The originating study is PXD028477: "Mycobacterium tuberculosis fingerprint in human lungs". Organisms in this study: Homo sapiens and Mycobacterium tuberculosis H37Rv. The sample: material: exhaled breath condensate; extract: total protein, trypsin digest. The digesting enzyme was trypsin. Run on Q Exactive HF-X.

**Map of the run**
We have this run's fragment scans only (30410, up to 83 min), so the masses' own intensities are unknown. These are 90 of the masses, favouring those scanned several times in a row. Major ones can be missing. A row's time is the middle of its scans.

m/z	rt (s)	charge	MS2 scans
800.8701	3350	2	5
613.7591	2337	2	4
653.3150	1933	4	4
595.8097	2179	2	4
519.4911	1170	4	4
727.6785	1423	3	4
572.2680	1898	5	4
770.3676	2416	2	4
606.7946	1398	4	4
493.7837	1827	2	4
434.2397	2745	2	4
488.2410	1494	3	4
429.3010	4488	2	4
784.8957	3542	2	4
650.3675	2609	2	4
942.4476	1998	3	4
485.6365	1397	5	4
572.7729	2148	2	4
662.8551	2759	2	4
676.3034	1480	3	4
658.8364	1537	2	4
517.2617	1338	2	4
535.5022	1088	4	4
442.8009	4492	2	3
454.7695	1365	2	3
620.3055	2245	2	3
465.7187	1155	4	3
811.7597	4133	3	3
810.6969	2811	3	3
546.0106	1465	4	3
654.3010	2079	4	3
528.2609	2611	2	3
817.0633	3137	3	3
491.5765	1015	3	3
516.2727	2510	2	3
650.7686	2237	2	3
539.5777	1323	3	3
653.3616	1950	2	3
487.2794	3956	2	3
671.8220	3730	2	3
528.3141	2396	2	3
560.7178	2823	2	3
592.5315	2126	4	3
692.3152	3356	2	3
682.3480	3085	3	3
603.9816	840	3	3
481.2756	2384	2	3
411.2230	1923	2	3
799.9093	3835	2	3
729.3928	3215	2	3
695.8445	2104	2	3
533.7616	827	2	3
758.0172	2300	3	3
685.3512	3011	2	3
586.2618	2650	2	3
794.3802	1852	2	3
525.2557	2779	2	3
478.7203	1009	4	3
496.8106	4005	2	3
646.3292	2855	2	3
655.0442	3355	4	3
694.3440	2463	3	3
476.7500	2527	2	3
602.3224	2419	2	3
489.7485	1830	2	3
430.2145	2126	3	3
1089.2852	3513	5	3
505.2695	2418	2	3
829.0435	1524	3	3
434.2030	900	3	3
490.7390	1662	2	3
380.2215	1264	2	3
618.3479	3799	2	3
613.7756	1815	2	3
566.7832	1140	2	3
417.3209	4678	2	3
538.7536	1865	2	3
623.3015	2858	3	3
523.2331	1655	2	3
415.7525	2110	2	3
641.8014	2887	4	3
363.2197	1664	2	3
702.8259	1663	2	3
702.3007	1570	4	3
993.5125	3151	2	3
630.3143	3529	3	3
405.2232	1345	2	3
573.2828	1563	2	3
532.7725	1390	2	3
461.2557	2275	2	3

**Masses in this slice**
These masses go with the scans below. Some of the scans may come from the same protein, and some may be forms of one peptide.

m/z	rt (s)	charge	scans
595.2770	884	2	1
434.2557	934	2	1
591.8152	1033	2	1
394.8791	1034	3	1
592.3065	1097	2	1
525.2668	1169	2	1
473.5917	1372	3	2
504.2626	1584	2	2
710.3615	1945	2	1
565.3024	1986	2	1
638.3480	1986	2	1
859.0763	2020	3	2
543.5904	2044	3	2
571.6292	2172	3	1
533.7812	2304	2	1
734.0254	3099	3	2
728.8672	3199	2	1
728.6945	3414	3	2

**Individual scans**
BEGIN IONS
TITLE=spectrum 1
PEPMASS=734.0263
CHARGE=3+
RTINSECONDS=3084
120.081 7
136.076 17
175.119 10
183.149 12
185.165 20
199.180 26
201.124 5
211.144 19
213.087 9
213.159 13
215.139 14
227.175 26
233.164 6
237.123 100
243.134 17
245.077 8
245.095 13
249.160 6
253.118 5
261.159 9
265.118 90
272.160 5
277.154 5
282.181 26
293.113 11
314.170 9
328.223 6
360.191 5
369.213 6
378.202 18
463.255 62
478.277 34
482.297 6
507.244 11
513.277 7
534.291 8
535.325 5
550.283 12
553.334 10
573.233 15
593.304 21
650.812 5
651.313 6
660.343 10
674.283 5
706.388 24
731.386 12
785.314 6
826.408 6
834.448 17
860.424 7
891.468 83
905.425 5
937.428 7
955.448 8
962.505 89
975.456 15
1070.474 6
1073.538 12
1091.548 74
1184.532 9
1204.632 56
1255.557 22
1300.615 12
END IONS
Candidate: LLTPM[+15.9949]VNDPDLDEAFSHAAK
Reliability: 90%
From: ESX-3 secretion system protein EccA3 (eccA3, P9WPI3)
Peaks accounted for:
120.08  imm F
199.18  a2
201.12  y2-NH3
227.18  b2
272.16  y3-NH3
328.22  b3
513.28  y5
650.81  y12++
651.31  y12++ isotope
660.34  y6
731.39  y7
860.42  y8
975.46  y9
1300.62  y12
Likely interfering peptide: TYLEAGQIDGFVR (2+, m/z 734.88): y1 175.12, b2 265.12, b3 378.20, y4 478.28, b4 507.24, y5 593.30, y6 706.39, y7 834.45, y8 891.47, y9 962.51, y10 1091.55, y11 1204.63

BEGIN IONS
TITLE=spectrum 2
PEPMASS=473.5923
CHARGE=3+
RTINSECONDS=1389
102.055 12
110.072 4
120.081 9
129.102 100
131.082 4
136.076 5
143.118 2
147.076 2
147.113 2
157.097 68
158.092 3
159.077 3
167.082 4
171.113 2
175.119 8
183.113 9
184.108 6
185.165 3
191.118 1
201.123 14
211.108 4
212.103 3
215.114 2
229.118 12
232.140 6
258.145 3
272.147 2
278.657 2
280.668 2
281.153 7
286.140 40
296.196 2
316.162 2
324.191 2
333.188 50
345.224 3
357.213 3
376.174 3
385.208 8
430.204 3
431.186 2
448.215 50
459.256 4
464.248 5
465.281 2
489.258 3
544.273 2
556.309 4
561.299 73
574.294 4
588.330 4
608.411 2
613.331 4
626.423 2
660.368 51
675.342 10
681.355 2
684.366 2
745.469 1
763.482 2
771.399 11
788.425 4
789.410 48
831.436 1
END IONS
Candidate: THHLVFAGPPGTGK
Reliability: 90%
From: ESX-3 secretion system protein EccA3 (eccA3, P9WPI3)
Peaks accounted for:
110.07  imm H
120.08  imm F
129.10  y1-H2O
147.11  y1
278.66  y6++
376.17  b3
459.26  y5
489.26  b4
556.31  y6
588.33  b5
613.33  y7
684.37  y8
788.43  b7-H2O
831.44  y9
Likely interfering peptide: GVEVIDTGR (2+, m/z 473.26): b2 157.10, y1 175.12, y2 232.14, b3 286.14, y3 333.19, b4 385.21, y4 448.22, y5 561.30, y6 660.37, y7 789.41

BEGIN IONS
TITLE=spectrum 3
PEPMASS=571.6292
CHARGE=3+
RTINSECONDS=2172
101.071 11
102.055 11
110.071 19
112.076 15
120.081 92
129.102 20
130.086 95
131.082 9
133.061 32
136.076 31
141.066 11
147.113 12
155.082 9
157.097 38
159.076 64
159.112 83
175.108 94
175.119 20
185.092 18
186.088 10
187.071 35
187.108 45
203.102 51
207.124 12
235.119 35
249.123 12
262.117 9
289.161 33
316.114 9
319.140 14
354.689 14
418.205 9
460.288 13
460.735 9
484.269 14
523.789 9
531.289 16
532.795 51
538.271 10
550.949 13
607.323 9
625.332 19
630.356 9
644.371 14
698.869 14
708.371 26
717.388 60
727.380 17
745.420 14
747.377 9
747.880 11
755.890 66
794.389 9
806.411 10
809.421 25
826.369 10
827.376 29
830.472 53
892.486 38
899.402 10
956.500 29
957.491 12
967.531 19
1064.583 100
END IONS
Candidate: TTGGFGQPHLSVIENR
Reliability: 99%
From: Membrane protein insertase YidC (yidC, P9WIT5)
Peaks accounted for:
101.07  imm Q
102.06  imm E
110.07  imm H
120.08  imm F
131.08  internal-TG-CO
141.07  internal-TG-H2O
159.08  internal-TG
159.11  internal-SV-CO
175.11  a2
175.12  y1
185.09  b2-H2O
186.09  internal-GQ
187.11  internal-SV
203.10  b2
207.12  internal-PH-CO
235.12  internal-PH
262.12  internal-GGF
289.16  y2
319.14  internal-GGFG
418.21  y3
484.27  y8++
523.79  y9-H2O++
531.29  y4
532.80  y9++
625.33  y11++
630.36  y5
698.87  y12++
717.39  y6
727.38  y13++
747.38  y14-NH3++
747.88  y14-NH3++ isotope
755.89  y14++
806.41  y15++
830.47  y7
967.53  y8
1064.58  y9

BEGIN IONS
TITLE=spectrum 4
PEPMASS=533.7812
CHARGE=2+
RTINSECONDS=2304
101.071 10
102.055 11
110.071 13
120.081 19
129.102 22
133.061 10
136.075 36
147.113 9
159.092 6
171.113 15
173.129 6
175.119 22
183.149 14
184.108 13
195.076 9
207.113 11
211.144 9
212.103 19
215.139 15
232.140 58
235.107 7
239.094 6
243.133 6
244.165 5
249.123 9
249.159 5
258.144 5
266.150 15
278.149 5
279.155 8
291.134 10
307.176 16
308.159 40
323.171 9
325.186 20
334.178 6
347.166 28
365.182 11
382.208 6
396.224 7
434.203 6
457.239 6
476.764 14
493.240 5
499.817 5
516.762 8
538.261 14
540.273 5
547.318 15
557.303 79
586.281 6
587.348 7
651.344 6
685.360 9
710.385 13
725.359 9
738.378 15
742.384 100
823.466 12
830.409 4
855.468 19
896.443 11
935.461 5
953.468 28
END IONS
Candidate: LGGTSLFTDR
Reliability: 90%
From: ESX-1 secretion system ATPase EccB1 (eccB1, P9WNR7)
Peaks accounted for:
120.08  imm F
171.11  b2
175.12  y1
538.26  y4
651.34  y5
738.38  y6
896.44  y8
935.46  y9-H2O
953.47  y9

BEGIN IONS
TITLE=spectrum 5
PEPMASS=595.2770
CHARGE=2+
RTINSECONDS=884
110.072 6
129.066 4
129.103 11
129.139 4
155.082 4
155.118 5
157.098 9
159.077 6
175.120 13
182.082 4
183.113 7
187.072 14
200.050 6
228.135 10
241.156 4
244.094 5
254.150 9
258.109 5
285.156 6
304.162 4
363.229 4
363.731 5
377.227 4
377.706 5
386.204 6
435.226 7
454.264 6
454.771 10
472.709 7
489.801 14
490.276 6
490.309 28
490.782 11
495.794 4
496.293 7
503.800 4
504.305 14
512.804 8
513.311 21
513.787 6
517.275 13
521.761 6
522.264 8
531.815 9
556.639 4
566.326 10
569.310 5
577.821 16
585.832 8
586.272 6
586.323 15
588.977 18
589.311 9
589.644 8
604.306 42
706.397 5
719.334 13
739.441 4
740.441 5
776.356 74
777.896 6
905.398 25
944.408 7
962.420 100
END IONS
Candidate: AGVGEGDSGGVER
Reliability: 99%
From: ESX-3 secretion system protein EccA3 (eccA3, P9WPI3)
Peaks accounted for:
129.07  b2
129.10  internal-GV-CO
157.10  internal-GV
159.08  internal-GE-CO
175.12  y1
187.07  internal-GE
228.14  b3
244.09  internal-GEG
285.16  b4
304.16  y2
386.20  y3-NH3
472.71  y10-H2O++
517.28  y5
586.27  prec-H2O++
604.31  y6
719.33  y7
776.36  y8
905.40  y9
944.41  y10-H2O
962.42  y10

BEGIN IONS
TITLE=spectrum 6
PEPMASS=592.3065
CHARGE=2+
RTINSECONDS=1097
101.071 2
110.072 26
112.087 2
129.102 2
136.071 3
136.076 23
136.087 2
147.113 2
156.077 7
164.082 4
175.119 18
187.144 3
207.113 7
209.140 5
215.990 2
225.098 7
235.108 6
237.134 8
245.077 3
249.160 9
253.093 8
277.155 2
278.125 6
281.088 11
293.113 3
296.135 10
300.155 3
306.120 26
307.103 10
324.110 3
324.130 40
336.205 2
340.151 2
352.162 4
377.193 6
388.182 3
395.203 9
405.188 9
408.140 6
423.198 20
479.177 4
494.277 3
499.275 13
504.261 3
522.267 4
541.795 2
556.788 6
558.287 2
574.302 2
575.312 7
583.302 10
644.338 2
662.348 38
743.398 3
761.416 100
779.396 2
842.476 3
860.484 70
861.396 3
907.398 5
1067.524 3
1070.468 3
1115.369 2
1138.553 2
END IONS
Candidate: AN[+0.9840]HVVSGITER
Reliability: 99%
From: ESX-3 secretion system protein EccA3 (eccA3, P9WPI3)
Peaks accounted for:
110.07  imm H
112.09  imm R-NH3
175.12  y1
209.14  internal-HV-CO
225.10  internal-N[+0.9840]H-CO
237.13  internal-HV
253.09  internal-N[+0.9840]H
296.14  a3
306.12  b3-H2O
307.10  b3-NH3
324.13  b3
336.21  internal-HVV
352.16  internal-N[+0.9840]HV
388.18  y3-NH3
395.20  a4
405.19  b4-H2O
423.20  b4
499.28  y9++
504.26  b5-H2O
522.27  b5
556.79  y10++
558.29  y5-NH3
575.31  y5
583.30  prec-H2O++
644.34  y6-H2O
662.35  y6
743.40  y7-H2O
761.42  y7
842.48  y8-H2O
860.48  y8

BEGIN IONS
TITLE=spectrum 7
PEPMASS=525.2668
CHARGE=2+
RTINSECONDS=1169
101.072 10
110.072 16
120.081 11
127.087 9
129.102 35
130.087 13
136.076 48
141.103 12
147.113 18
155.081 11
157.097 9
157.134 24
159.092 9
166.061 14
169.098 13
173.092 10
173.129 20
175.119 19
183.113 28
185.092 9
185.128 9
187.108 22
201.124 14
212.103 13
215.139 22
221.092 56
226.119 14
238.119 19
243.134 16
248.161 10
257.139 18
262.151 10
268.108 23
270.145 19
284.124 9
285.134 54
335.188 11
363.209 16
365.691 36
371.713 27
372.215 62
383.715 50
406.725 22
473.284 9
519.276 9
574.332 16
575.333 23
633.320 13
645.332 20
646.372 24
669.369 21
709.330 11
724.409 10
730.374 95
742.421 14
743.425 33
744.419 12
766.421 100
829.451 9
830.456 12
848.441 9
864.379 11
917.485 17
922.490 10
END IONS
Candidate: YGVPNAETAK
Reliability: 99%
From: ESX-1 secretion system ATPase EccB1 (eccB1, P9WNR7)
Peaks accounted for:
129.10  y1-H2O
130.09  y1-NH3
136.08  imm Y
147.11  y1
201.12  y2-NH3
221.09  b2
365.69  y7++
519.28  y5
633.32  y6
730.37  y7
829.45  y8

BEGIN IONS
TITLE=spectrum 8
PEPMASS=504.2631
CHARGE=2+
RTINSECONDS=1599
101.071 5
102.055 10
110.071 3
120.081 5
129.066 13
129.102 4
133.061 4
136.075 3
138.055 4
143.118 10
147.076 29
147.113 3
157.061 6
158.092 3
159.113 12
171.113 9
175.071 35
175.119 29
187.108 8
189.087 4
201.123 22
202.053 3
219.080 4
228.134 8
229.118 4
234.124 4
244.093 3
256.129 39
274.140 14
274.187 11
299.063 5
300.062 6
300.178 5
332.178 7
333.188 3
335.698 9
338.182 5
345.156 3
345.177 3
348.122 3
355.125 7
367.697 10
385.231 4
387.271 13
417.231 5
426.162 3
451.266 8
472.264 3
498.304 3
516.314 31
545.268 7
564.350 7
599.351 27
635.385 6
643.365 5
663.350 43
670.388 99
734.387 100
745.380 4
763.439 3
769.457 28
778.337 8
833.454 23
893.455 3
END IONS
Candidate: SSVAM[+15.9949]ELVR
Reliability: 99%
From: ESX-3 secretion system protein EccA3 (eccA3, P9WPI3)
Peaks accounted for:
102.06  imm E
143.12  internal-VA-CO
147.08  a2
157.06  b2-H2O
158.09  y1-NH3
159.11  internal-SV-CO
171.11  internal-VA
175.07  b2
175.12  y1
187.11  internal-SV
219.08  internal-AM[+15.9949]
256.13  b3-H2O
274.14  b3
274.19  y2
300.18  y5-CH4SO++
332.18  y5++
335.70  y6-CH4SO++
345.18  b4
348.12  internal-AM[+15.9949]E
367.70  y6++
385.23  y7-CH4SO++
387.27  y3
417.23  y7++
472.26  prec-CH4SO++
498.30  y4-H2O
516.31  y4
599.35  y5-CH4SO
663.35  y5
670.39  y6-CH4SO
734.39  y6
769.46  y7-CH4SO
833.45  y7

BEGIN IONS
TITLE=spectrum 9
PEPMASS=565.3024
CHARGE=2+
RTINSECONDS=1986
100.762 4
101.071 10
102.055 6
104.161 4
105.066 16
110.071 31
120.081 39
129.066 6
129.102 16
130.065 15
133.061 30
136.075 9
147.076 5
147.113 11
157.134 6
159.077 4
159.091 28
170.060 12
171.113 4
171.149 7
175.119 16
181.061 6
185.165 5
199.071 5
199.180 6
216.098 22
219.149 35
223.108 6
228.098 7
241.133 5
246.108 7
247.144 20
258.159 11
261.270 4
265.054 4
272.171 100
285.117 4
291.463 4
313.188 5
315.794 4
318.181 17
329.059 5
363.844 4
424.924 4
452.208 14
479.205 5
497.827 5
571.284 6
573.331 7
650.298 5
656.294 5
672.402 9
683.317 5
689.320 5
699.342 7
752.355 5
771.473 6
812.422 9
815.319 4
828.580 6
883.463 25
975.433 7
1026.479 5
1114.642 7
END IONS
Candidate: FVALQSPDPR
Reliability: 99%
From: ESX-1 secretion system ATPase EccB1 (eccB1, P9WNR7)
Peaks accounted for:
101.07  imm Q
120.08  imm F
175.12  y1
219.15  a2
247.14  b2
272.17  y2
313.19  internal-ALQ
318.18  b3
571.28  y5
699.34  y6
812.42  y7
883.46  y8
Likely interfering peptide: SSALVVNQLAK (2+, m/z 565.33): y1 147.11, b3 246.11, y5 573.33, y6 672.40, y7 771.47

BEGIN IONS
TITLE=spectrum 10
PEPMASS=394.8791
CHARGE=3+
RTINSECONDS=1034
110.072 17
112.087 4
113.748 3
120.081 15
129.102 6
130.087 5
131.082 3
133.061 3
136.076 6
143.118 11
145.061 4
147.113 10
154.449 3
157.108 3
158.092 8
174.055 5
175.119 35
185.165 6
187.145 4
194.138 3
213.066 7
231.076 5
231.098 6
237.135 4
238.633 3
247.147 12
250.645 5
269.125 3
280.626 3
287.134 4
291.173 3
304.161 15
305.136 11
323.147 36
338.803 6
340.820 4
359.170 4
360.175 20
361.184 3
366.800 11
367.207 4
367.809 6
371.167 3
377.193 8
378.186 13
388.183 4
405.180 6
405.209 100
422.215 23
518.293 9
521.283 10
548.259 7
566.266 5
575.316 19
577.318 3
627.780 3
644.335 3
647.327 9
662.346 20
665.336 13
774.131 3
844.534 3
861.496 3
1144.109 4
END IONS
Relative to scan 6, the neutral mass is about 0.98 Da lighter. Recurring here: scan 6's y1, y5 and y6. Shifted by that mass: scan 6's b3 to 323.15, b4 to 422.22, b5 to 521.28.
Candidate: ANHVVSGITER
Reliability: 99%
From: ESX-3 secretion system protein EccA3 (eccA3, P9WPI3)
Peaks accounted for:
110.07  imm H
112.09  imm R-NH3
145.06  internal-SG
157.11  y1-H2O
158.09  a2
175.12  y1
231.10  internal-TE
237.14  internal-HV
250.65  y4-H2O++
287.13  y2-NH3
304.16  y2
305.14  b3-H2O
323.15  b3
388.18  y3-NH3
405.21  y3
422.22  b4
518.29  y4
521.28  b5
575.32  y5
644.34  y6-H2O
647.33  b7-H2O
662.35  y6
665.34  b7

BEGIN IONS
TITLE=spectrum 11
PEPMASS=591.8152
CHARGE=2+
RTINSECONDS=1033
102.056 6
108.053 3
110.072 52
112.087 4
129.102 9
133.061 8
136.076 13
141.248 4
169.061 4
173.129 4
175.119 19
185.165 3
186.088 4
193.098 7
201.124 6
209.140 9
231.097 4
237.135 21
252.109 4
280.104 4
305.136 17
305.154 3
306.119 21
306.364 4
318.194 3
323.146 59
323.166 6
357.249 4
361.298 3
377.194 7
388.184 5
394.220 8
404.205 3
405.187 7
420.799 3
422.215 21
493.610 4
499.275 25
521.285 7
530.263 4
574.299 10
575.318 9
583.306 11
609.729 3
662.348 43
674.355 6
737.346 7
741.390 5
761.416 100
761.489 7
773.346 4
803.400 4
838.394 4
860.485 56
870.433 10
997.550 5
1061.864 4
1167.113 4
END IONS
Same neutral mass as scan 10, in a different charge state and at about the same time. Recurring here: that scan's b3, b4, b5, y1, y5 and y6.
Candidate: ANHVVSGITER
Reliability: 99%
From: ESX-3 secretion system protein EccA3 (eccA3, P9WPI3)
Peaks accounted for:
102.06  imm E
110.07  imm H
112.09  imm R-NH3
169.06  b2-NH3
175.12  y1
186.09  b2
209.14  internal-HV-CO
231.10  internal-TE
237.14  internal-HV
252.11  internal-NH
305.14  b3-H2O
306.12  b3-NH3
323.15  b3
323.17  y6-NH3++
388.18  y3-NH3
394.22  a4
404.21  b4-H2O
405.19  b4-NH3
422.22  b4
499.28  y9++
521.29  b5
575.32  y5
583.31  prec-NH3++
662.35  y6
761.42  y7
860.49  y8
997.55  y9

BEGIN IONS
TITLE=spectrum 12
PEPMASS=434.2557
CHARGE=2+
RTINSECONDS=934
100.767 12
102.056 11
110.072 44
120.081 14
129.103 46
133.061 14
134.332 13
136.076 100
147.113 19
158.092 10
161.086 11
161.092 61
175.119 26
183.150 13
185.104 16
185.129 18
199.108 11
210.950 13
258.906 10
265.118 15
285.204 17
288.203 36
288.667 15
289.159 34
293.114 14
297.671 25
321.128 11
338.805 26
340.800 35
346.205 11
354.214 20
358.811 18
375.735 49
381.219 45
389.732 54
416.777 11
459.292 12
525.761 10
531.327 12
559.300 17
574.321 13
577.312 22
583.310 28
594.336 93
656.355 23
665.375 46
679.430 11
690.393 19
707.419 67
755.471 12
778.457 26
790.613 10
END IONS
Candidate: KRPPDLAA
Reliability: 85%
Other candidates: anything else - 15%
From: ESX-3 secretion system protein EccA3 (eccA3, P9WPI3)
Peaks accounted for:
161.09  y2
285.20  b2
288.67  b5-H2O++
289.16  b5-NH3++
297.67  b5++
354.21  b6++
381.22  b7-NH3++
389.73  b7++
577.31  b5-NH3
583.31  y6
594.34  b5
679.43  a6
690.39  b6-NH3
707.42  b6
778.46  b7

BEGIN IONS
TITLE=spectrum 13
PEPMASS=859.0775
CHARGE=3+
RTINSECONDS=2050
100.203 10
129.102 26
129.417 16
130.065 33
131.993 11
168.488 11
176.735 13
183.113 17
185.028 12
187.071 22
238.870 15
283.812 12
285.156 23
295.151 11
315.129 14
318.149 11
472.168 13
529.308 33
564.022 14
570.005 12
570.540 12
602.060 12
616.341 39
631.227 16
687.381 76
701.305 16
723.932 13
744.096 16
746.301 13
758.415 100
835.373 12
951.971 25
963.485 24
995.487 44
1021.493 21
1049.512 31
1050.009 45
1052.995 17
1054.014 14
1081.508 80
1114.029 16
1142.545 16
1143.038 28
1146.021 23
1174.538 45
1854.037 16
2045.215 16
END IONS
Candidate: AGVGEGDSGGVERDDIGM[+15.9949]VAASPVASR
Reliability: 90%
From: ESX-3 secretion system protein EccA3 (eccA3, P9WPI3)
Peaks accounted for:
187.07  internal-GE
285.16  b4
318.15  internal-IGM[+15.9949]
529.31  y5
616.34  y6
687.38  y7
701.31  b15++
758.42  y8
951.97  y19++
963.49  y20-CH4SO++
995.49  y20++
1049.51  y22-CH4SO++
1050.01  y22-CH4SO++ isotope
1053.00  y21++
1081.51  y22++
1114.03  y23-CH4SO++
1142.55  y24-CH4SO++
1143.04  y24-CH4SO++ isotope
1146.02  y23++
1174.54  y24++

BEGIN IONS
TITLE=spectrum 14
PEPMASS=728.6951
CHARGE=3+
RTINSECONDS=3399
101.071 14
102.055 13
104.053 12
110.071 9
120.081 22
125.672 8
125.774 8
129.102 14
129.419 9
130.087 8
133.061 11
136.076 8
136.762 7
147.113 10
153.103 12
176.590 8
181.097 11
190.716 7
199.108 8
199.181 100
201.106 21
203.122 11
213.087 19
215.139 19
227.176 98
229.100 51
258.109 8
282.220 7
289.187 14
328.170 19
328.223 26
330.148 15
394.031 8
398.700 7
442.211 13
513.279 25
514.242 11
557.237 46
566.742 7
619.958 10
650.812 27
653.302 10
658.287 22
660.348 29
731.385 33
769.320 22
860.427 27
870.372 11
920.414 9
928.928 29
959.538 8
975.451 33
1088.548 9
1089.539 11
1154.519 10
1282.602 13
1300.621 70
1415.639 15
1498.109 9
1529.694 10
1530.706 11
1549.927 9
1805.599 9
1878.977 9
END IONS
Relative to scan 1, the neutral mass is about 15.99 Da lighter. Recurring here: that scan's b3, y5, y6, y7, y8, y9, y12 and y12++.
Candidate: LLTPMVNDPDLDEAFSHAAK
Reliability: 99%
From: ESX-3 secretion system protein EccA3 (eccA3, P9WPI3)
Peaks accounted for:
102.06  imm E
104.05  imm M
110.07  imm H
120.08  imm F
129.10  y1-H2O
130.09  y1-NH3
147.11  y1
181.10  internal-TP-H2O
199.11  internal-TP
199.18  a2
201.11  internal-PM-CO
213.09  internal-DP
215.14  internal-LT
227.18  b2
229.10  internal-PM
289.19  y3
328.17  internal-PMV
328.22  b3
330.15  internal-TPM
442.21  internal-PMVN
513.28  y5
557.24  internal-PMVND
650.81  y12++
653.30  y18+++
660.35  y6
731.39  y7
860.43  y8
920.41  y17-NH3++
928.93  y17++
975.45  y9
1088.55  y10
1282.60  y12-H2O
1300.62  y12
1415.64  y13
1529.69  y14
1530.71  y14 isotope

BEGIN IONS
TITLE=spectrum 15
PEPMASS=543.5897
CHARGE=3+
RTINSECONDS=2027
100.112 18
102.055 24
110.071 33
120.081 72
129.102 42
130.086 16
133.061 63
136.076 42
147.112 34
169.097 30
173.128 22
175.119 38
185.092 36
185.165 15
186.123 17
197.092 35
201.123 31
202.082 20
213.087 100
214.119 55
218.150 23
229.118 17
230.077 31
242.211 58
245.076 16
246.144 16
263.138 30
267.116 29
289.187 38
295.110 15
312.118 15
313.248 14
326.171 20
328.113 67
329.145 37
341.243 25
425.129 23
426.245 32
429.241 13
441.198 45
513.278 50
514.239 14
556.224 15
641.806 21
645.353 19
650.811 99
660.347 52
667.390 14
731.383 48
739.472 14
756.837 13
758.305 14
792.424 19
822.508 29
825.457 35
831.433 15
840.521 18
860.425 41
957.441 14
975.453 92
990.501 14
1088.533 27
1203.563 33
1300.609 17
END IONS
Compared with scan 14, the neutral mass is about 555.32 Da lighter. The peaks in common include that scan's y5, y6, y7, y8, y9, y10, y12 and y12++.
Candidate: VNDPDLDEAFSHAAK
Reliability: 99%
From: ESX-3 secretion system protein EccA3 (eccA3, P9WPI3)
Peaks accounted for:
102.06  imm E
110.07  imm H
120.08  imm F
129.10  y1-H2O
130.09  y1-NH3
147.11  y1
185.09  internal-DP-CO
186.12  a2
197.09  b2-NH3
201.12  y2-NH3
202.08  internal-ND-CO
213.09  internal-DP
214.12  b2
218.15  y2
229.12  internal-DL
230.08  internal-ND
245.08  internal-DE
289.19  y3
312.12  b3-NH3
326.17  internal-PDL
328.11  internal-DPD
329.15  b3
426.25  y4
441.20  internal-DPDL
513.28  y5
641.81  y12-H2O++
650.81  y12++
660.35  y6
731.38  y7
756.84  y14-NH3++
860.43  y8
957.44  y9-H2O
975.45  y9
1088.53  y10
1203.56  y11
1300.61  y12

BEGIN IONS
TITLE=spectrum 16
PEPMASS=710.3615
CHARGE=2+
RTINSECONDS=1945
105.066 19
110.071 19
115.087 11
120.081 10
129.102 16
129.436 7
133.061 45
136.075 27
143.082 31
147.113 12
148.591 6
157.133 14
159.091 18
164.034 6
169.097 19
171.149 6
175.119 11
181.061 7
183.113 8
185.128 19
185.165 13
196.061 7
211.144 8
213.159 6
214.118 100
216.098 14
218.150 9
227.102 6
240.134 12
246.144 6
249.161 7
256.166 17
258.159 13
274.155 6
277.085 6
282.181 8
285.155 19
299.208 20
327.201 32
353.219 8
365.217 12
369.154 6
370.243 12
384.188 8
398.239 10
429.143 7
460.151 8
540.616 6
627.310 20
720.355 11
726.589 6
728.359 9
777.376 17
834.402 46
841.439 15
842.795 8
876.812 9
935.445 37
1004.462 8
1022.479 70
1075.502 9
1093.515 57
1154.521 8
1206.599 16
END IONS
Candidate: AAALASTGGPEEFAK
Reliability: 99%
From: ESX-3 secretion system protein EccA3 (eccA3, P9WPI3)
Peaks accounted for:
115.09  a2
120.08  imm F
129.10  y1-H2O
143.08  b2
147.11  y1
157.13  internal-AL-CO
185.13  internal-AL
214.12  b3
216.10  internal-TGG
218.15  y2
227.10  internal-PE
256.17  internal-AAL
299.21  a4
327.20  b4
365.22  y3
370.24  a5
398.24  b5
720.36  y6
777.38  y7
834.40  y8
935.45  y9
1004.46  y10-H2O
1022.48  y10
1075.50  y11-H2O
1093.52  y11
1206.60  y12

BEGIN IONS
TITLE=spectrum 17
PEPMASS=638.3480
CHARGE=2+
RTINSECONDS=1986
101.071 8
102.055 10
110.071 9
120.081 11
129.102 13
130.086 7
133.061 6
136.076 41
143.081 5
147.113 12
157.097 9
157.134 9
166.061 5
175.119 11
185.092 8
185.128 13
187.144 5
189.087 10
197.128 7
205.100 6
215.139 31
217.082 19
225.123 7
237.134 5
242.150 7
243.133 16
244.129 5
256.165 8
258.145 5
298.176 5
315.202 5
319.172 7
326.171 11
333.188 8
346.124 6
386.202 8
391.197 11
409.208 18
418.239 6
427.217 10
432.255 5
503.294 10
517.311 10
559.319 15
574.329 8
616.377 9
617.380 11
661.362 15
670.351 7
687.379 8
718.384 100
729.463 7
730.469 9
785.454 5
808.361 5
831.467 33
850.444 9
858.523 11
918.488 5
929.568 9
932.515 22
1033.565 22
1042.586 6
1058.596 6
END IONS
Candidate: ELTTLGSAAVGTR
Reliability: 99%
From: Riboflavin synthase (ribE, P9WK35)
Peaks accounted for:
102.06  a1
129.10  internal-VG-CO
143.08  internal-AA
157.10  internal-VG
175.12  y1
215.14  a2
225.12  b2-H2O
242.15  internal-AAV
243.13  b2
258.15  internal-LGS
326.17  b3-H2O
333.19  y3
427.22  b4-H2O
432.26  y4
503.29  y5
574.33  y6
661.36  y7
718.38  y8
831.47  y9
932.52  y10
1033.57  y11
Likely interfering peptide: SEEAQLVVVGSR (2+, m/z 637.34): b2 217.08, y3 319.17, b3 346.12, y4 418.24, y5 517.31, y6 616.38, y7 729.46

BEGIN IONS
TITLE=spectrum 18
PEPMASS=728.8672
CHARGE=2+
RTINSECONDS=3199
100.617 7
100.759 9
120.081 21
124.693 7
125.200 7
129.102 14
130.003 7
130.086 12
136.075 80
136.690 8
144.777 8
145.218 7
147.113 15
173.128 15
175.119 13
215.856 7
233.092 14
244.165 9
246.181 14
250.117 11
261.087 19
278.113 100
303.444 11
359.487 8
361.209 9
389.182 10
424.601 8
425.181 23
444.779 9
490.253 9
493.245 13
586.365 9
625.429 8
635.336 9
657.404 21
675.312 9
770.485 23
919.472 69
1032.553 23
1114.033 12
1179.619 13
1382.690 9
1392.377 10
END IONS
Candidate: YNFLSTQLEDVK
Reliability: 99%
From: Chromosome partition protein Smc (smc, P9WGF3)
Peaks accounted for:
120.08  imm F
129.10  y1-H2O
130.09  y1-NH3
136.08  imm Y
147.11  y1
246.18  y2
250.12  a2
261.09  b2-NH3
278.11  b2
361.21  y3
425.18  b3
490.25  y4
919.47  y8
1032.55  y9
1179.62  y10

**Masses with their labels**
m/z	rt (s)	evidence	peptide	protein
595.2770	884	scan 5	AGVGEGDSGGVER	eccA3
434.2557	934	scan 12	KRPPDLAA	eccA3
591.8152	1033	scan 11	ANHVVSGITER	eccA3
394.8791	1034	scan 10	ANHVVSGITER	eccA3
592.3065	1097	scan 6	AN[+0.9840]HVVSGITER	eccA3
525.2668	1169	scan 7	YGVPNAETAK	eccB1
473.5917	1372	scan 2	THHLVFAGPPGTGK	eccA3
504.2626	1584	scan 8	SSVAM[+15.9949]ELVR	eccA3
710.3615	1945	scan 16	AAALASTGGPEEFAK	eccA3
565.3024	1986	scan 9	FVALQSPDPR	eccB1
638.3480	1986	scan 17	ELTTLGSAAVGTR	ribE
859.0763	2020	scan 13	AGVGEGDSGGVERDDIGM[+15.9949]VAASPVASR	eccA3
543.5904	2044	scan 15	VNDPDLDEAFSHAAK	eccA3
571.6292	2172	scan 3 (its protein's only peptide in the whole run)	TTGGFGQPHLSVIENR	yidC (rests on one peptide)
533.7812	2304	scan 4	LGGTSLFTDR	eccB1
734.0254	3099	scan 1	LLTPM[+15.9949]VNDPDLDEAFSHAAK	eccA3
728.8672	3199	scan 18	YNFLSTQLEDVK	smc
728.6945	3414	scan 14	LLTPMVNDPDLDEAFSHAAK	eccA3

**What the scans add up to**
- Scans 1, 2, 5, 6, 8, 10, 11, 12, 13, 14, 15 and 16: 9 peptides of ESX-3 secretion system protein EccA3 (eccA3, P9WPI3). These scans cover residues 2-28, 56-63, 145-170, 197-216, 359-367 and 378-391 of its 631 residues.
- Scans 4, 7 and 9: 3 peptides of ESX-1 secretion system ATPase EccB1 (eccB1, P9WNR7). These scans cover residues 70-79, 394-403 and 418-427 of its 480 residues.